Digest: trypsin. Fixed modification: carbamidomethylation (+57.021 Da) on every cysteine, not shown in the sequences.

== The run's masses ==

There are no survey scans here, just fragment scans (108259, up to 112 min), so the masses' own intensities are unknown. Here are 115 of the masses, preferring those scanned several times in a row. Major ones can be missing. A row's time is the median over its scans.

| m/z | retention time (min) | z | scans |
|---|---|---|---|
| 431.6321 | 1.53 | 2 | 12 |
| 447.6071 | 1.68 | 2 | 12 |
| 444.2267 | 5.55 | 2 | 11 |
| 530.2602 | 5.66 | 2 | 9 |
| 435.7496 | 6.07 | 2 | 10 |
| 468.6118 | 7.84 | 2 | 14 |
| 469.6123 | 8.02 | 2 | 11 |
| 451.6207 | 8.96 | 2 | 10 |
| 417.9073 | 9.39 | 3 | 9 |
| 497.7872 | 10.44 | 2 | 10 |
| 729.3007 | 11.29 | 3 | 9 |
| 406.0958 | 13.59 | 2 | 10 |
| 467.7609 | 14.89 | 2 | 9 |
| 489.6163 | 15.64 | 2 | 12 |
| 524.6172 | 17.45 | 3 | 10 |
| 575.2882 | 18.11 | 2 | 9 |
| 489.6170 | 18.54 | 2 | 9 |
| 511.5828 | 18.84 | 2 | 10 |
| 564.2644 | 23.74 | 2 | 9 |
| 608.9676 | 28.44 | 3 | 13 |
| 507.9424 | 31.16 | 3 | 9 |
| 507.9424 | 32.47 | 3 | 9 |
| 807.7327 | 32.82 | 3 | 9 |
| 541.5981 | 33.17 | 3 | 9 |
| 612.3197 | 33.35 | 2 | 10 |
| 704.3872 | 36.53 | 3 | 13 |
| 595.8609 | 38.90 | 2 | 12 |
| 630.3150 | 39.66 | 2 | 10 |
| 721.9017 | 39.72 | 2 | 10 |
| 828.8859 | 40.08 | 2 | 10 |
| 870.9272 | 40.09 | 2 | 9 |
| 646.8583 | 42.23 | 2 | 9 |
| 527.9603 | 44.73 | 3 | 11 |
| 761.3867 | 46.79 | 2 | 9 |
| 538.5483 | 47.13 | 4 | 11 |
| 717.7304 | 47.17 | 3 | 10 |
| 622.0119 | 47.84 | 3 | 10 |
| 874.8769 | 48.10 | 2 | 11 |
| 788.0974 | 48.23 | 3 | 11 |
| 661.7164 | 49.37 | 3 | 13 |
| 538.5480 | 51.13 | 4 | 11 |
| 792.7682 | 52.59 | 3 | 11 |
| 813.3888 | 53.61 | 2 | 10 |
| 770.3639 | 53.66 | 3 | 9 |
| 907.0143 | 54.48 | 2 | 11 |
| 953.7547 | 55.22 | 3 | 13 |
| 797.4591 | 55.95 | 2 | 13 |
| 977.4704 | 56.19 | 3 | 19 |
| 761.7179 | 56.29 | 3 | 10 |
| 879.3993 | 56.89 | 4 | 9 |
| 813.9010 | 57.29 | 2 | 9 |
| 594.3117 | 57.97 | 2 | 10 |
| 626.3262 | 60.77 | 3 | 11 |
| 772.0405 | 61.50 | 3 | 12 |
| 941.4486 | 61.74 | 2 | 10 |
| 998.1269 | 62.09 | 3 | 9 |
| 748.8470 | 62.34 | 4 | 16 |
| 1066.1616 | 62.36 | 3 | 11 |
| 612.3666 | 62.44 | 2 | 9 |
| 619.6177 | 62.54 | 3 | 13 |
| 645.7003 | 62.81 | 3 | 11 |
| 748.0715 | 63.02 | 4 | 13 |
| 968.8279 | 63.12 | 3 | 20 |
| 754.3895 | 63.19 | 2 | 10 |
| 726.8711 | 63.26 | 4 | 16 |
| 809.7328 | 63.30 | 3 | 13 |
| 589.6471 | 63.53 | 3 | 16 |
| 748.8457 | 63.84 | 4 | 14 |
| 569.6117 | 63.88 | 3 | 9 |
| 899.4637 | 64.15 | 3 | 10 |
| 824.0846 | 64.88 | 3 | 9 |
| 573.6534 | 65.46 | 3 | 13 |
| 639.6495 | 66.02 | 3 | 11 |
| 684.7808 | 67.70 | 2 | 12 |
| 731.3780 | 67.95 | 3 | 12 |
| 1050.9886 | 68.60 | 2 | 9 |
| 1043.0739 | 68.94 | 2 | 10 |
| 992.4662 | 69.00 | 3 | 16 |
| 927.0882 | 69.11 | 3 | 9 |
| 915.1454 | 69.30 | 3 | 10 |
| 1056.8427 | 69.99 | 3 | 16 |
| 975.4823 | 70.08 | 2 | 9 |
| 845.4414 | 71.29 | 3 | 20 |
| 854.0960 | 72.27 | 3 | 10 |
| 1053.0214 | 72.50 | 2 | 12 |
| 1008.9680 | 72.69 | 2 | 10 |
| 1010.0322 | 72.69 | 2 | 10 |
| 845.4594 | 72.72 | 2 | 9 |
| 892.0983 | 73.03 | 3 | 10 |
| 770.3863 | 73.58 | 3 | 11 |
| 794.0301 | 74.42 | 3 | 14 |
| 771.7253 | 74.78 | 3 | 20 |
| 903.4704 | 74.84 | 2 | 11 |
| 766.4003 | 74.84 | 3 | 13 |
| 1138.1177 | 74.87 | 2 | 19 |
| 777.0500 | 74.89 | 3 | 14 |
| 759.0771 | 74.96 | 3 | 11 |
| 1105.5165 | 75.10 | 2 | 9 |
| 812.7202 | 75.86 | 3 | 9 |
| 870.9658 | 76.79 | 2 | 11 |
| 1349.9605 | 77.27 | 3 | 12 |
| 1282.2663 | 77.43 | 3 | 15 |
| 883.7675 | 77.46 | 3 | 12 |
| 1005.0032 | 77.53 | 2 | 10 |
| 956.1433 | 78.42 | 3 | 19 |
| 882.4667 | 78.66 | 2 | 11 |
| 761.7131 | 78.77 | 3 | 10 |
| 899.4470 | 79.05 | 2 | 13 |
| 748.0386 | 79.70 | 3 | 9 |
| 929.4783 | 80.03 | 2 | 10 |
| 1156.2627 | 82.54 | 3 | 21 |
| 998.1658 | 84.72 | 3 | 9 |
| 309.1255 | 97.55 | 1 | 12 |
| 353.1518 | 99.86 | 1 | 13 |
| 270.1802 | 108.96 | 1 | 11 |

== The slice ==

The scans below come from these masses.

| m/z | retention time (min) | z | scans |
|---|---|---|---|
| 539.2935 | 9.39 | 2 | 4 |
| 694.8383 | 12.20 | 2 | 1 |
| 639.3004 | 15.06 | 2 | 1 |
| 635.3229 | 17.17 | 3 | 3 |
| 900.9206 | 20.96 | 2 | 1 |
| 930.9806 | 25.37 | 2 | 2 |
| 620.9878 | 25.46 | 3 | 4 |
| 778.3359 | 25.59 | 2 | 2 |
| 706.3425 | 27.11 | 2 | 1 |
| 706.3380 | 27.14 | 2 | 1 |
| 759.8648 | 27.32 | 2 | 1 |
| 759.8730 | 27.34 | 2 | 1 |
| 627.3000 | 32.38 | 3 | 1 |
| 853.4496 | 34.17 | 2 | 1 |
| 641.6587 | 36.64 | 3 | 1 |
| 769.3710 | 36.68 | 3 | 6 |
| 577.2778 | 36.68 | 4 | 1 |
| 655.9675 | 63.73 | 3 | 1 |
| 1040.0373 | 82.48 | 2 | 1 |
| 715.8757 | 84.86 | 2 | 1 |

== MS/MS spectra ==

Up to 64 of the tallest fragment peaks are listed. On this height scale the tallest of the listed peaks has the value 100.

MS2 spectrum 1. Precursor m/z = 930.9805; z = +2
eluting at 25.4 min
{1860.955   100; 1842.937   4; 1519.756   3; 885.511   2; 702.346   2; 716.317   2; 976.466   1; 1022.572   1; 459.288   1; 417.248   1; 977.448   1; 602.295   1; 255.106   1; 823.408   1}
Assignments:
  459.29 y5
  885.51 y9
  1022.57 y10
  1519.76 y14
  702.35 b6
  976.47 b8
  1860.96 parent
Putative IDs:
#1 VIEQMTHHPLTDAGIAK (fairly high, 90%)

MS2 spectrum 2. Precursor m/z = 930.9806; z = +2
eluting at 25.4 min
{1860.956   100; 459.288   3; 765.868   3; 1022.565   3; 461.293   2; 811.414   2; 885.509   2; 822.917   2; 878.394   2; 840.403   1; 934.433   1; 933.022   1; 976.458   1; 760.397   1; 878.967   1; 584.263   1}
The same precursor as scan 1 and at about the same time. Shared peaks include scan 1's b8, y5, y9 and y10.
Assignments:
  459.29 y5
  885.51 y9
  1022.57 y10
  760.40 y14²⁺
  976.46 b8
  765.87 b14²⁺
  1860.96 parent
Putative IDs:
#1 VIEQMTHHPLTDAGIAK (fairly high, 90%)

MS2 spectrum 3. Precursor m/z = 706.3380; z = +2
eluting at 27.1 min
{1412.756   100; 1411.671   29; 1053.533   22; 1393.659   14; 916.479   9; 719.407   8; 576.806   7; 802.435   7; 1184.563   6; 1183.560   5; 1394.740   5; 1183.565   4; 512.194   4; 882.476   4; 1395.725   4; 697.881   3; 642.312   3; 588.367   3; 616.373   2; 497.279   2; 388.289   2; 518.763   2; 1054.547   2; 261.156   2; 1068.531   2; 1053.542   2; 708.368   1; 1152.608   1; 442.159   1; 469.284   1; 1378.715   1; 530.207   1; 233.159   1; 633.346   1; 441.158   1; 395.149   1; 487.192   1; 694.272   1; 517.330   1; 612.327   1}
Assignments:
  388.29 y3
  517.33 y4
  588.37 y5
  719.41 y6
  882.48 y7
  1068.53 y9
  1183.57 y10
  530.21 b5
  441.16 b4-H2O
  512.19 b5-H2O
  1411.67 parent
  1184.56 y10 M+1
Putative IDs:
#1 EVDDAYMAELKK (fairly high, 90%)
Further peaks fit a co-eluting peptide: FIVHNGEINTIR/2 at m/z 706.88, with b2 261.16, y5 616.37, y7 802.44, y8 916.48, y9 1053.53, y10 1152.61

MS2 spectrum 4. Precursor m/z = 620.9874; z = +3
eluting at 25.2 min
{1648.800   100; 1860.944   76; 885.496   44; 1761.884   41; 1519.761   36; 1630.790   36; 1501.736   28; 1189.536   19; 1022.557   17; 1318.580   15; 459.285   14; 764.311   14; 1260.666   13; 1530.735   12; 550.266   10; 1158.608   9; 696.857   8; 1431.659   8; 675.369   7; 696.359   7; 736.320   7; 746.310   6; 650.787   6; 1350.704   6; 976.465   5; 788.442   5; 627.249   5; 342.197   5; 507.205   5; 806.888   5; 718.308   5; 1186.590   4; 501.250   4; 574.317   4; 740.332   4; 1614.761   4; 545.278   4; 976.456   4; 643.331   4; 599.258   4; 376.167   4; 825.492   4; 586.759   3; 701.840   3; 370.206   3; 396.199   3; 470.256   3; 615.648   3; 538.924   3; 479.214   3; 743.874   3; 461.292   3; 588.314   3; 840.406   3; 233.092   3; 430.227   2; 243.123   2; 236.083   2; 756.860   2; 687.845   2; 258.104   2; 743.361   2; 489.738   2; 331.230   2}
The same neutral mass as scan 1, in a different charge state and at about the same time. The peaks in common include scan 1's b8, y5, y9, y10 and y14.
Assignments:
  331.23 y3
  459.29 y5
  574.32 y6
  675.37 y7
  788.44 y8
  885.50 y9
  1022.56 y10
  1260.67 y12
  696.36 y13²⁺
  1519.76 y14
  1648.80 y15
  1761.88 y16
  342.20 b3
  470.26 b4
  976.47 b8
  1186.59 b10
  701.84 b12²⁺
  1530.74 b14
  687.85 y13-NH3²⁺
  1501.74 y14-H2O
  1630.79 y15-H2O
  756.86 b14-H2O²⁺
  1158.61 a10
  1860.94 parent
  233.09 int(MT)
  376.17 int(THH)
  696.86 y13²⁺ M+1
Putative IDs:
#1 VIEQMTHHPLTDAGIAK (high, 99%)

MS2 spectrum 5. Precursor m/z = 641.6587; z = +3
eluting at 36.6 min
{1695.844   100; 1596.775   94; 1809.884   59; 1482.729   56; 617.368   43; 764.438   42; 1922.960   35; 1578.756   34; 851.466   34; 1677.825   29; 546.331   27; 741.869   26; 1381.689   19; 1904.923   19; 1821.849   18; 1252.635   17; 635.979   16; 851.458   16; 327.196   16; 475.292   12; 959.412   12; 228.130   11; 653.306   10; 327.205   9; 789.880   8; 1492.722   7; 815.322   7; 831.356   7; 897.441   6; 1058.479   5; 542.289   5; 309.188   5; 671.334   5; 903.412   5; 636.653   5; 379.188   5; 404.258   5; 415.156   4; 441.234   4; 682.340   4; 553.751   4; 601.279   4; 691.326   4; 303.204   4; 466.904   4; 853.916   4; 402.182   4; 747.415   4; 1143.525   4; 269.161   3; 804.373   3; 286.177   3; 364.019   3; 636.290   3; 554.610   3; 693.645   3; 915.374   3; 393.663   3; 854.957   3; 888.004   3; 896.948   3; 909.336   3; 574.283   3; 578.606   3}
Assignments:
  404.26 y3
  475.29 y4
  546.33 y5
  617.37 y6
  309.19 y6²⁺
  764.44 y7
  851.47 y8
  1252.64 y11
  1381.69 y12
  1482.73 y13
  741.87 y13²⁺
  1596.78 y14
  1695.84 y15
  1809.88 y16
  228.13 b2
  327.21 b3
  441.23 b4
  542.29 b5
  671.33 b6
  831.36 b7
  959.41 b8
  747.42 y7-NH3
  682.34 y12-H2O²⁺
  1578.76 y14-H2O
  789.88 y14-H2O²⁺
  1677.83 y15-H2O
  896.95 y16-NH3²⁺
  635.98 parent-NH3³⁺
  1922.96 parent
Putative IDs:
#1 INVNTECQLSFAAATRK (high, 99%)

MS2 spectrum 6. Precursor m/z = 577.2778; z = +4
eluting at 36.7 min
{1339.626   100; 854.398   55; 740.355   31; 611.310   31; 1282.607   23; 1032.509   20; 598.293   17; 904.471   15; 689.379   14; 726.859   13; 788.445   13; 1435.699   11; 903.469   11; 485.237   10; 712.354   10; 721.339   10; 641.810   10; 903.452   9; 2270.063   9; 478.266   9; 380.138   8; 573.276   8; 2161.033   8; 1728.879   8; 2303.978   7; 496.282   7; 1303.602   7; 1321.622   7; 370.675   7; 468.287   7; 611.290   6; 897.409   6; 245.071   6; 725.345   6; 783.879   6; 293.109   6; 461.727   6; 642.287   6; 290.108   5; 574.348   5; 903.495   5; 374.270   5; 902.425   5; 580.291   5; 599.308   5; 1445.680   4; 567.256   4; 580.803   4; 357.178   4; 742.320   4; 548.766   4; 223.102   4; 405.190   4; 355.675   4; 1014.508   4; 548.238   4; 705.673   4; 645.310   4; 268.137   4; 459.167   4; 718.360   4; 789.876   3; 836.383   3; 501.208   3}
Assignments:
  374.27 y3
  574.35 y5
  689.38 y6
  788.45 y7
  903.47 y8
  1032.51 y9
  598.29 y10²⁺
  1282.61 y11
  641.81 y11²⁺
  1339.63 y12
  726.86 y13²⁺
  783.88 y14²⁺
  496.28 b4
  611.31 b5
  740.36 b6
  370.68 b6²⁺
  854.40 b7
  1014.51 y9-H2O
  1321.62 y12-H2O
  1435.70 y13-NH3
  897.41 y16-NH3²⁺
  268.14 b2-H2O
  478.27 b4-H2O
  836.38 b7-H2O
  468.29 a4
  712.35 a6
  293.11 int(YE)
  459.17 int(EDVD)
Putative IDs:
#1 ERPIDENLGSYEDVDEAVKK (high, 99%)

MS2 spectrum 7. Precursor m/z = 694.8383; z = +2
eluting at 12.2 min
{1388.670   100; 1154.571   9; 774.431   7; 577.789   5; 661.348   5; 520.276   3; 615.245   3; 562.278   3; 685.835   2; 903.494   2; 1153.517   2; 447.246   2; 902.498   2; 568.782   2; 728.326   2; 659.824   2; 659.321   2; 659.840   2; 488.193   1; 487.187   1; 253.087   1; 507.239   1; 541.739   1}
Assignments:
  562.28 y6
  661.35 y7
  774.43 y8
  902.50 y9
  520.28 y10²⁺
  1154.57 y11
  577.79 y11²⁺
  659.32 y12²⁺
  487.19 b4
  615.25 b5
  728.33 b6
  507.24 b9²⁺
  568.78 y11-H2O²⁺
  541.74 b10-H2O²⁺
  1153.52 b11-H2O
  685.84 parent-H2O²⁺
  1388.67 parent
  659.82 y12²⁺ M+1
Putative IDs:
#1 AYDHQLVDASAAK (high, 99%)

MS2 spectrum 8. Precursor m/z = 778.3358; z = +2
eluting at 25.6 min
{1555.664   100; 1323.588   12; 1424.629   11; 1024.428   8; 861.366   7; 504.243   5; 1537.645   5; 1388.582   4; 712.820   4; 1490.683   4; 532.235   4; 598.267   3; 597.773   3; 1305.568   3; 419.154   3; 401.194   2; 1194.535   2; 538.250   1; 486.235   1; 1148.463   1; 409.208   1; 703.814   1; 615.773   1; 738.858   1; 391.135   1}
Assignments:
  409.21 y3
  538.25 y4
  861.37 y7
  1024.43 y8
  1194.54 y10
  597.77 y10²⁺
  1323.59 y11
  1424.63 y12
  712.82 y12²⁺
  419.15 b4
  532.24 b5
  1305.57 y11-H2O
  703.81 y12-H2O²⁺
  504.24 a5
  1555.66 parent
Putative IDs:
#1 MTEGIYDHAEFDK (high, 99%)

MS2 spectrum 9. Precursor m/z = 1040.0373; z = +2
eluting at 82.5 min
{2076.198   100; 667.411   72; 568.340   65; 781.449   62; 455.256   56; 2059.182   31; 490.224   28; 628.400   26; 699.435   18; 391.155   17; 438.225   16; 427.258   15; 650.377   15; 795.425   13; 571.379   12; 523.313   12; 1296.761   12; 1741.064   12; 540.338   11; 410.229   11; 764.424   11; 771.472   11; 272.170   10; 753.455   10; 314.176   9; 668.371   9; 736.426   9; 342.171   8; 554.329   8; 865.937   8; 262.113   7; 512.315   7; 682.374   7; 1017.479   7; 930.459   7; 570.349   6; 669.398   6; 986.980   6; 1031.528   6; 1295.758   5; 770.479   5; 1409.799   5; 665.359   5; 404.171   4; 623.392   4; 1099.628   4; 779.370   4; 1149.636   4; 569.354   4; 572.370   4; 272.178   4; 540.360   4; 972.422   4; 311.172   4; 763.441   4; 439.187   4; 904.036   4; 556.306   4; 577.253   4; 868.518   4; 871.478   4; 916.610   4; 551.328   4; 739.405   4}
Assignments:
  272.17 y2
  781.45 y7
  1149.64 y11
  795.43 y15²⁺
  262.11 b2
  391.16 b3
  490.22 b4
  930.46 b8
  763.44 y7-H2O
  764.42 y7-NH3
  1031.53 parent-NH3²⁺
Putative IDs:
#1 NFEVPTELPGVDPAILDPR (very low, 30%)

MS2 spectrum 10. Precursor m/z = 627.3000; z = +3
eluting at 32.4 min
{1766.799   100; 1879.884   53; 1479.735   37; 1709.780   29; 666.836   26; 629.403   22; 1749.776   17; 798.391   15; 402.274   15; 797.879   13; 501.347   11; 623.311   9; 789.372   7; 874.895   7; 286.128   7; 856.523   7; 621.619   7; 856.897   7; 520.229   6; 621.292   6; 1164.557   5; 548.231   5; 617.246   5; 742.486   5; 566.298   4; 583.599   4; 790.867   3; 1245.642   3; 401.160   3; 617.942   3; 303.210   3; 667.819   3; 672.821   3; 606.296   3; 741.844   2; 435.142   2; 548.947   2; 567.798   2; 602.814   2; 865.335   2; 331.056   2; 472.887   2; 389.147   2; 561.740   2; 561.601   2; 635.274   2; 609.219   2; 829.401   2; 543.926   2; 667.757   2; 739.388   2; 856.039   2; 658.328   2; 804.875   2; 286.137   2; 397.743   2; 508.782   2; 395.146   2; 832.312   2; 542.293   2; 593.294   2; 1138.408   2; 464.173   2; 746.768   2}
Assignments:
  303.21 y2
  402.27 y3
  501.35 y4
  629.40 y5
  742.49 y6
  856.52 y7
  508.78 y8²⁺
  566.30 y9²⁺
  1245.64 y10
  623.31 y10²⁺
  666.84 y11²⁺
  1479.74 y12
  797.88 y13²⁺
  1709.78 y14
  1766.80 y15
  286.14 b3
  401.16 b4
  548.23 b5
  635.27 b6
  1138.41 b10
  658.33 y11-NH3²⁺
  789.37 y13-NH3²⁺
  1749.78 y15-NH3
  874.90 y15-H2O²⁺
  617.25 b6-H2O
  621.29 parent-H2O³⁺
  621.62 parent-NH3³⁺
  1879.88 parent
  464.17 int(DFSN)
Putative IDs:
#1 IGDDFSNDCNIQVVKR (high, 99%)

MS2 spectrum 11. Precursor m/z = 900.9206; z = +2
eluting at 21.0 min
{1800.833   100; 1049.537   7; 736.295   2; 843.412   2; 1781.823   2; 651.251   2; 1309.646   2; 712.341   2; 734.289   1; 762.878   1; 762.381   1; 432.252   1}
Assignments:
  432.25 y3
  1049.54 y10
  712.34 y14²⁺
  843.41 y16²⁺
  651.25 b6
  734.29 b7-H2O
  1800.83 parent
Putative IDs:
#1 DYVDGTTPSGAAAYEKR (fairly high, 90%)

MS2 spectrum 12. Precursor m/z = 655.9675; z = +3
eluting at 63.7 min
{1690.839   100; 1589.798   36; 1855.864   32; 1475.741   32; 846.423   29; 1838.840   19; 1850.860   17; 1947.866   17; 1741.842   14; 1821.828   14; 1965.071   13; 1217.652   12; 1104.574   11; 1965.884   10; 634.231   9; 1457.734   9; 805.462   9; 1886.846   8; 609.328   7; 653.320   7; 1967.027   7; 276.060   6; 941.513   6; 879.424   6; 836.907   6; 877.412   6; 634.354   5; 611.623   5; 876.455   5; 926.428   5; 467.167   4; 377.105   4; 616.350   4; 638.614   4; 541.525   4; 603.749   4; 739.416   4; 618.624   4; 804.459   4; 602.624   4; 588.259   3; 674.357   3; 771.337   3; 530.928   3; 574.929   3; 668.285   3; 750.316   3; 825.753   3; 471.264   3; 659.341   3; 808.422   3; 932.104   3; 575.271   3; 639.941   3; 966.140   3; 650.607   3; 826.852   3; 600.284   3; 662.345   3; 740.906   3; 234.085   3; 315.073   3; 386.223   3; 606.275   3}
Assignments:
  634.35 y5
  804.46 y7
  941.51 y8
  471.26 y8²⁺
  1104.57 y9
  1217.65 y10
  609.33 y10²⁺
  1475.74 y12
  1589.80 y13
  1690.84 y14
  1850.86 y15
  276.06 b2
  377.11 b3
  616.35 y5-H2O
  1457.73 y12-H2O
  836.91 y14-H2O²⁺
  1965.88 parent
Putative IDs:
#1 DCTNEEIYHGLLSWTK (high, 99%)

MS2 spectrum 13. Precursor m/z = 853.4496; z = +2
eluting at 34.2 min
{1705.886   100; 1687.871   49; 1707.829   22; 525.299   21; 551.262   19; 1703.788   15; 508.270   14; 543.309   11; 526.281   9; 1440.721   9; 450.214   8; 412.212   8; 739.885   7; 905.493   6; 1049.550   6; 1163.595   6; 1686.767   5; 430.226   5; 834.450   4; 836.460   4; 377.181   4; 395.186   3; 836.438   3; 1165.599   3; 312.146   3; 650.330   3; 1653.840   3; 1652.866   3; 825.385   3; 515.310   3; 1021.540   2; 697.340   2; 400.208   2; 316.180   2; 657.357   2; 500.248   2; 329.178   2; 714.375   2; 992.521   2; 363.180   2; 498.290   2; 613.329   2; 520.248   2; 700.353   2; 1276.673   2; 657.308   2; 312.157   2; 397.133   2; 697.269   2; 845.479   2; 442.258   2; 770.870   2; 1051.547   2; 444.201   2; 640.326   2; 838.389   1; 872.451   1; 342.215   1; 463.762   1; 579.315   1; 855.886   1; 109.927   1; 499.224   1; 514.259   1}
Assignments:
  450.21 y4
  551.26 y5
  650.33 y6
  834.45 y8
  905.49 y9
  992.52 y10
  1049.55 y11
  1163.60 y12
  1276.67 y13
  739.89 y15²⁺
  329.18 b3
  430.23 b4
  543.31 b5
  657.36 b6
  714.38 b7
  872.45 b9
  312.16 b3-NH3
  412.21 b4-H2O
  525.30 b5-H2O
  526.28 b5-NH3
  640.33 b6-NH3
  697.34 b7-NH3
  1705.89 parent
Putative IDs:
#1 QVTTINGSALAVTSESK (high, 99%)

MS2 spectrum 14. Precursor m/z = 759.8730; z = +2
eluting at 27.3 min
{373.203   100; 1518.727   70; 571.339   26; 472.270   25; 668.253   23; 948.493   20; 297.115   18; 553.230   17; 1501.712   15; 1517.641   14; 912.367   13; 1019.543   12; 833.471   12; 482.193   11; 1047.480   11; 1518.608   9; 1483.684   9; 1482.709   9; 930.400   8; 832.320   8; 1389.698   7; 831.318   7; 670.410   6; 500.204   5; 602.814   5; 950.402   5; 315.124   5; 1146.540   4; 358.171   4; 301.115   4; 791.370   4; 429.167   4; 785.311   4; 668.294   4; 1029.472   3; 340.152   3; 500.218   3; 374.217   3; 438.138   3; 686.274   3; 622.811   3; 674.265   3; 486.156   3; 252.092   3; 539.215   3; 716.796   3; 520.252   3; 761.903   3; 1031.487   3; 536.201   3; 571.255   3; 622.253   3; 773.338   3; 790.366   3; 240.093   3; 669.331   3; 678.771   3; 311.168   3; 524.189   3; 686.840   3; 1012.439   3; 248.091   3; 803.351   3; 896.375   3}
Assignments:
  373.20 y3
  472.27 y4
  571.34 y5
  670.41 y6
  833.47 y7
  948.49 y8
  1019.54 y9
  602.81 y11²⁺
  1389.70 y13
  315.12 b3
  500.20 b5
  571.26 b6
  686.27 b7
  1047.48 b10
  1146.54 b11
  622.81 y12-NH3²⁺
  686.84 y13-NH3²⁺
  297.12 b3-H2O
  482.19 b5-H2O
  553.23 b6-H2O
  668.25 b7-H2O
  831.32 b8-H2O
  832.32 b8-NH3
  930.40 b9-H2O
  1029.47 b10-H2O
  1518.73 parent
  301.12 int(NAD)
Putative IDs:
#1 EQGANADYVVVPEK (high, 99%)

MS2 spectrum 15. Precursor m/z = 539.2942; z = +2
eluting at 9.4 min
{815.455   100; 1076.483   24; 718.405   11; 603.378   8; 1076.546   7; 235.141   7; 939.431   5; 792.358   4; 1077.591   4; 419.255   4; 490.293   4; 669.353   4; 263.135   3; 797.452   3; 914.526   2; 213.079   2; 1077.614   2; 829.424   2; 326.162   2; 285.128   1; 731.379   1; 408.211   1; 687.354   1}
Assignments:
  419.26 y4
  490.29 y5
  603.38 y6
  718.41 y7
  815.46 y8
  914.53 y9
  263.14 b2
  797.45 y8-H2O
  235.14 a2
  1077.59 parent
Putative IDs:
#1 YVPDLASGKK (high, 99%)

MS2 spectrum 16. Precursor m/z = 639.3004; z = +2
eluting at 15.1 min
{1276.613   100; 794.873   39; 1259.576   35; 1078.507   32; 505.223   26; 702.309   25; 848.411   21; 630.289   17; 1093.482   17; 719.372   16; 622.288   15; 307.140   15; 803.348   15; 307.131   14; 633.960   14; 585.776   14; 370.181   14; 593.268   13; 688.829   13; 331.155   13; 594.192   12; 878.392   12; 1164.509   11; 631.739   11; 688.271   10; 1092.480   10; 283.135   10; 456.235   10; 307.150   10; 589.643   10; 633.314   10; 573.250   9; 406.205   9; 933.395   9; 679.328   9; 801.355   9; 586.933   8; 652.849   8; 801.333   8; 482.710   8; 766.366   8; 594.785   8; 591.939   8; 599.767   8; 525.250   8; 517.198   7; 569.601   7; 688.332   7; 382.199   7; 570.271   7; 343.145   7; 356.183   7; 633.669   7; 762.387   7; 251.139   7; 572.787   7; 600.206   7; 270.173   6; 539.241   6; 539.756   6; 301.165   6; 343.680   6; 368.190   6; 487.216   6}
Assignments:
  307.14 y2
  406.21 y3
  719.37 y6
  848.41 y7
  1078.51 y9
  539.76 y9²⁺
  688.27 b6
  801.36 b7
  594.79 y10-H2O²⁺
  283.14 b3-H2O
  630.29 parent-H2O²⁺
Putative IDs:
#1 AQTEEELAVKC (high, 99%)

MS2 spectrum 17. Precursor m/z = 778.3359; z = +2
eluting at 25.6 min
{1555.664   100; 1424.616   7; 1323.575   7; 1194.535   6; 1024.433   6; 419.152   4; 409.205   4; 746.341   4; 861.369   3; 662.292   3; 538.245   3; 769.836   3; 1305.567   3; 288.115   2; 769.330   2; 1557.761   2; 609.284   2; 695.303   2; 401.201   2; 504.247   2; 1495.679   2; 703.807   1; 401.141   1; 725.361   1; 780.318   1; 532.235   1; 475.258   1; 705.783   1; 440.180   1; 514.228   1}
Same precursor as scan 8 and at about the same time. Shared peaks include that scan's b5, y3, y4, y7, y8, y10, y11 and y12.
Assignments:
  409.21 y3
  538.25 y4
  609.28 y5
  746.34 y6
  861.37 y7
  1024.43 y8
  1194.54 y10
  1323.58 y11
  662.29 y11²⁺
  1424.62 y12
  419.15 b4
  532.24 b5
  695.30 b6
  1305.57 y11-H2O
  703.81 y12-H2O²⁺
  401.14 b4-H2O
  514.23 b5-H2O
  504.25 a5
  769.33 parent-H2O²⁺
  1555.66 parent
  288.12 int(TEG)
  401.20 int(TEGI)
  769.84 parent-H2O²⁺ M+1
Putative IDs:
#1 MTEGIYDHAEFDK (high, 99%)

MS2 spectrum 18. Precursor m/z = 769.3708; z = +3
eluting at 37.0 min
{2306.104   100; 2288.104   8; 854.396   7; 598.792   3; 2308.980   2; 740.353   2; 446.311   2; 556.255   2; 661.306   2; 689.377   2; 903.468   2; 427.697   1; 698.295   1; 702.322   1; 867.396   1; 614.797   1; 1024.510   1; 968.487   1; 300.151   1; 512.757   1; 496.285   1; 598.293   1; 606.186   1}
The same neutral mass as scan 6, in a different charge state and at about the same time. Recurring here: that scan's b4, b6, b7, y6, y8 and y10²⁺.
Assignments:
  689.38 y6
  903.47 y8
  598.29 y10²⁺
  496.29 b4
  740.35 b6
  854.40 b7
  427.70 b7²⁺
  1024.51 b9
  512.76 b9²⁺
  702.32 b12²⁺
  661.31 y12-H2O²⁺
  2306.10 parent
Putative IDs:
#1 ERPIDENLGSYEDVDEAVKK (fairly high, 90%)

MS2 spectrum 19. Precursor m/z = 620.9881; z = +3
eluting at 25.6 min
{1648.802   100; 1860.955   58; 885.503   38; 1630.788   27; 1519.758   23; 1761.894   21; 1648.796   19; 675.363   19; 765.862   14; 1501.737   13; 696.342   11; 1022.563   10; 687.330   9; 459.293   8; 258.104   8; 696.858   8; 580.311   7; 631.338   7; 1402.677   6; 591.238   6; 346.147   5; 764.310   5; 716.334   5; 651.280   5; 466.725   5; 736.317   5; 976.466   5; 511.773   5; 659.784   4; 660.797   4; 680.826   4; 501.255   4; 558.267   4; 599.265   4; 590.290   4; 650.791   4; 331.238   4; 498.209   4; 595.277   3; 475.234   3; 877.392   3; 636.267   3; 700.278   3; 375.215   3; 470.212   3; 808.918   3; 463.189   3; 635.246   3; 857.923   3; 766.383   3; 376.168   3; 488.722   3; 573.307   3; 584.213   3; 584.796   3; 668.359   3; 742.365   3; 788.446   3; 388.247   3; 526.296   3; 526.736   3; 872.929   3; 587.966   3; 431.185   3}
Same precursor as scan 4 and at about the same time. Shared peaks include scan 4's y5, y7, y8, y9, y10, y14, y15 and y16.
Assignments:
  331.24 y3
  459.29 y5
  675.36 y7
  788.45 y8
  885.50 y9
  1022.56 y10
  580.31 y11²⁺
  1519.76 y14
  1648.80 y15
  1761.89 y16
  587.97 y16³⁺
  976.47 b8
  1402.68 b12
  765.86 b14²⁺
  857.92 b16²⁺
  1501.74 y14-H2O
  1630.79 y15-H2O
  872.93 y16-NH3²⁺
  584.80 b10-H2O²⁺
  1860.96 parent
  498.21 int(QMTH)
Putative IDs:
#1 VIEQMTHHPLTDAGIAK (high, 99%)

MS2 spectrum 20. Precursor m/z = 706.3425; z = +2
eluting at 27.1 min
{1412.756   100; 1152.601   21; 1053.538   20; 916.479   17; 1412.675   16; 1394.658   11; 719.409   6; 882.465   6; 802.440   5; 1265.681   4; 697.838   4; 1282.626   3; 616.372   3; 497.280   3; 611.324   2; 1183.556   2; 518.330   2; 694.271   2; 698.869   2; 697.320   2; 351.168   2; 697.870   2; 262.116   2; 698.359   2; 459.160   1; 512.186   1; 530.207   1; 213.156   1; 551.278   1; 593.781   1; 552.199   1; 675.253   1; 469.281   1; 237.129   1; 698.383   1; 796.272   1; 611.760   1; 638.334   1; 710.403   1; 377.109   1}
The same precursor as scan 3 and at about the same time. The peaks in common include scan 3's b5, y6, y7 and y10.
Assignments:
  719.41 y6
  882.47 y7
  1183.56 y10
  1282.63 y11
  530.21 b5
  675.25 b6-H2O
Putative IDs:
#1 EVDDAYMAELKK (fairly high, 90%)
Further peaks fit a co-eluting peptide: FIVHNGEINTIR/2 at m/z 706.88, with b4 497.28, b5 611.32, y5 616.37, y7 802.44, y8 916.48, y9 1053.54, y10 1152.60, y11 1265.68

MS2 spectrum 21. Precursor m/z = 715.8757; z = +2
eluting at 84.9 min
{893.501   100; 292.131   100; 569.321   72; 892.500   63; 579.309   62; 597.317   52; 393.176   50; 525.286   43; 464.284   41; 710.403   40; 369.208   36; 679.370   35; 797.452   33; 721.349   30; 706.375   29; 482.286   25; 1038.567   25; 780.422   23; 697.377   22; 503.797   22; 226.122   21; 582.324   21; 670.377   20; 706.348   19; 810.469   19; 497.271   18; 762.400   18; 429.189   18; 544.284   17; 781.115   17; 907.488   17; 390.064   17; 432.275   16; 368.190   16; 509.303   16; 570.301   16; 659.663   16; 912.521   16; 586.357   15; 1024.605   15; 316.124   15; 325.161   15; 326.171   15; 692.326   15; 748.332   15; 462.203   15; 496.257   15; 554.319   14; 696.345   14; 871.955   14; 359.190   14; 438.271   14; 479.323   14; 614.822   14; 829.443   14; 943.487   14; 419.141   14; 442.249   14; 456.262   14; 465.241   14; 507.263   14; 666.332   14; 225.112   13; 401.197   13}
Assignments:
  292.13 y2
  393.18 y3
  721.35 y6
  326.17 b3
  597.32 b6
  710.40 b7
  797.45 b8
  1038.57 b10
  579.31 b6-H2O
  907.49 b9-H2O
  569.32 a6
  359.19 int(GTIS)
  369.21 int(PLGT)
Putative IDs:
#1 DIPLGTISQITLC (high, 99%)

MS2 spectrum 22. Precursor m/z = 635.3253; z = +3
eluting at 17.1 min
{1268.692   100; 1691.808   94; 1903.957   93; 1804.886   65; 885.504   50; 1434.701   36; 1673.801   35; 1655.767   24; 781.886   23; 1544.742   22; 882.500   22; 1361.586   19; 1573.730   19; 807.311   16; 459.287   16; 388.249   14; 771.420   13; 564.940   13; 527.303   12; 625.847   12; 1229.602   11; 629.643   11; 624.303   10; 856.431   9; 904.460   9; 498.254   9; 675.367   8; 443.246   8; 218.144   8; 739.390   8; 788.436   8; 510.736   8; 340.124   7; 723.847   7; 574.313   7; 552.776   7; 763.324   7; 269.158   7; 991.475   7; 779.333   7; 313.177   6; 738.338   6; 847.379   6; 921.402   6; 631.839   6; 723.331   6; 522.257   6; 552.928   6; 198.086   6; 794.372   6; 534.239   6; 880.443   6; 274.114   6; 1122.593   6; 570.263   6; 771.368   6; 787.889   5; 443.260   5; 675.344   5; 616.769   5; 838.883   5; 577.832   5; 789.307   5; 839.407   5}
Assignments: no ion series assigned
Putative IDs: no peptide assigned

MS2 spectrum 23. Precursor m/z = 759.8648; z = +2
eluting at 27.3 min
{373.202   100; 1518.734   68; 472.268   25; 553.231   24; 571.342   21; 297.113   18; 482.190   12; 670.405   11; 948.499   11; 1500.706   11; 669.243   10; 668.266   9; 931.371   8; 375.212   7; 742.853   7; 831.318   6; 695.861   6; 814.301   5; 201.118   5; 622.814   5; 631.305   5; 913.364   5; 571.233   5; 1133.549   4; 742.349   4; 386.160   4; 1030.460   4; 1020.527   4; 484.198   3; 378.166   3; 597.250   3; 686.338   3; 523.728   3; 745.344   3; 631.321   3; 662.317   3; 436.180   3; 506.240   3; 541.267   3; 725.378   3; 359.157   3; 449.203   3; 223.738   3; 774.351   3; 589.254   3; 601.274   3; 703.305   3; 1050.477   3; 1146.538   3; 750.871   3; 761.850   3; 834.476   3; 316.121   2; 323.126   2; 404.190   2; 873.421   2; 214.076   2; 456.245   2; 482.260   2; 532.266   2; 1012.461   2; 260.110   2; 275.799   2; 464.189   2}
The same precursor as scan 14 and at about the same time. The peaks in common include scan 14's b11, y3, y4, y5, y6 and y8.
Assignments:
  373.20 y3
  472.27 y4
  571.34 y5
  670.41 y6
  948.50 y8
  631.32 y12²⁺
  386.16 b4
  571.23 b6
  1146.54 b11
  622.81 y12-NH3²⁺
  686.34 y13-H2O²⁺
  297.11 b3-H2O
  482.19 b5-H2O
  553.23 b6-H2O
  668.27 b7-H2O
  669.24 b7-NH3
  831.32 b8-H2O
  931.37 b9-NH3
  1030.46 b10-NH3
  750.87 parent-H2O²⁺
  1518.73 parent
Putative IDs:
#1 EQGANADYVVVPEK (high, 99%)

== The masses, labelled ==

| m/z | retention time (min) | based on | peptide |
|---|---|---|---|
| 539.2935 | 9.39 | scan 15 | YVPDLASGKK |
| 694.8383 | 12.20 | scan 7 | AYDHQLVDASAAK |
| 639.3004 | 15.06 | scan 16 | AQTEEELAVKC |
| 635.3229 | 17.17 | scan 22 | unknown |
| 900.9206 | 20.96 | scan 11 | DYVDGTTPSGAAAYEKR |
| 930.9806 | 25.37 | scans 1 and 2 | VIEQMTHHPLTDAGIAK |
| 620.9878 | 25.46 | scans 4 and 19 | VIEQMTHHPLTDAGIAK |
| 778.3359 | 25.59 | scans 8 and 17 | MTEGIYDHAEFDK |
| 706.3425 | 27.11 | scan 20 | EVDDAYMAELKK |
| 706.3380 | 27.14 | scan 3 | EVDDAYMAELKK |
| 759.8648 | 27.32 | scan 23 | EQGANADYVVVPEK |
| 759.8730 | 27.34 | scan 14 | EQGANADYVVVPEK |
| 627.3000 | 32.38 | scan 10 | IGDDFSNDCNIQVVKR |
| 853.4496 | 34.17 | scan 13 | QVTTINGSALAVTSESK |
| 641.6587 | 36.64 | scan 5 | INVNTECQLSFAAATRK |
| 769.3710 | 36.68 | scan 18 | ERPIDENLGSYEDVDEAVKK |
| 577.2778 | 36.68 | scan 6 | ERPIDENLGSYEDVDEAVKK |
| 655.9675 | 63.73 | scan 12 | DCTNEEIYHGLLSWTK |
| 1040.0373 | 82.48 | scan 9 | NFEVPTELPGVDPAILDPR (only a guess) |
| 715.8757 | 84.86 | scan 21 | DIPLGTISQITLC |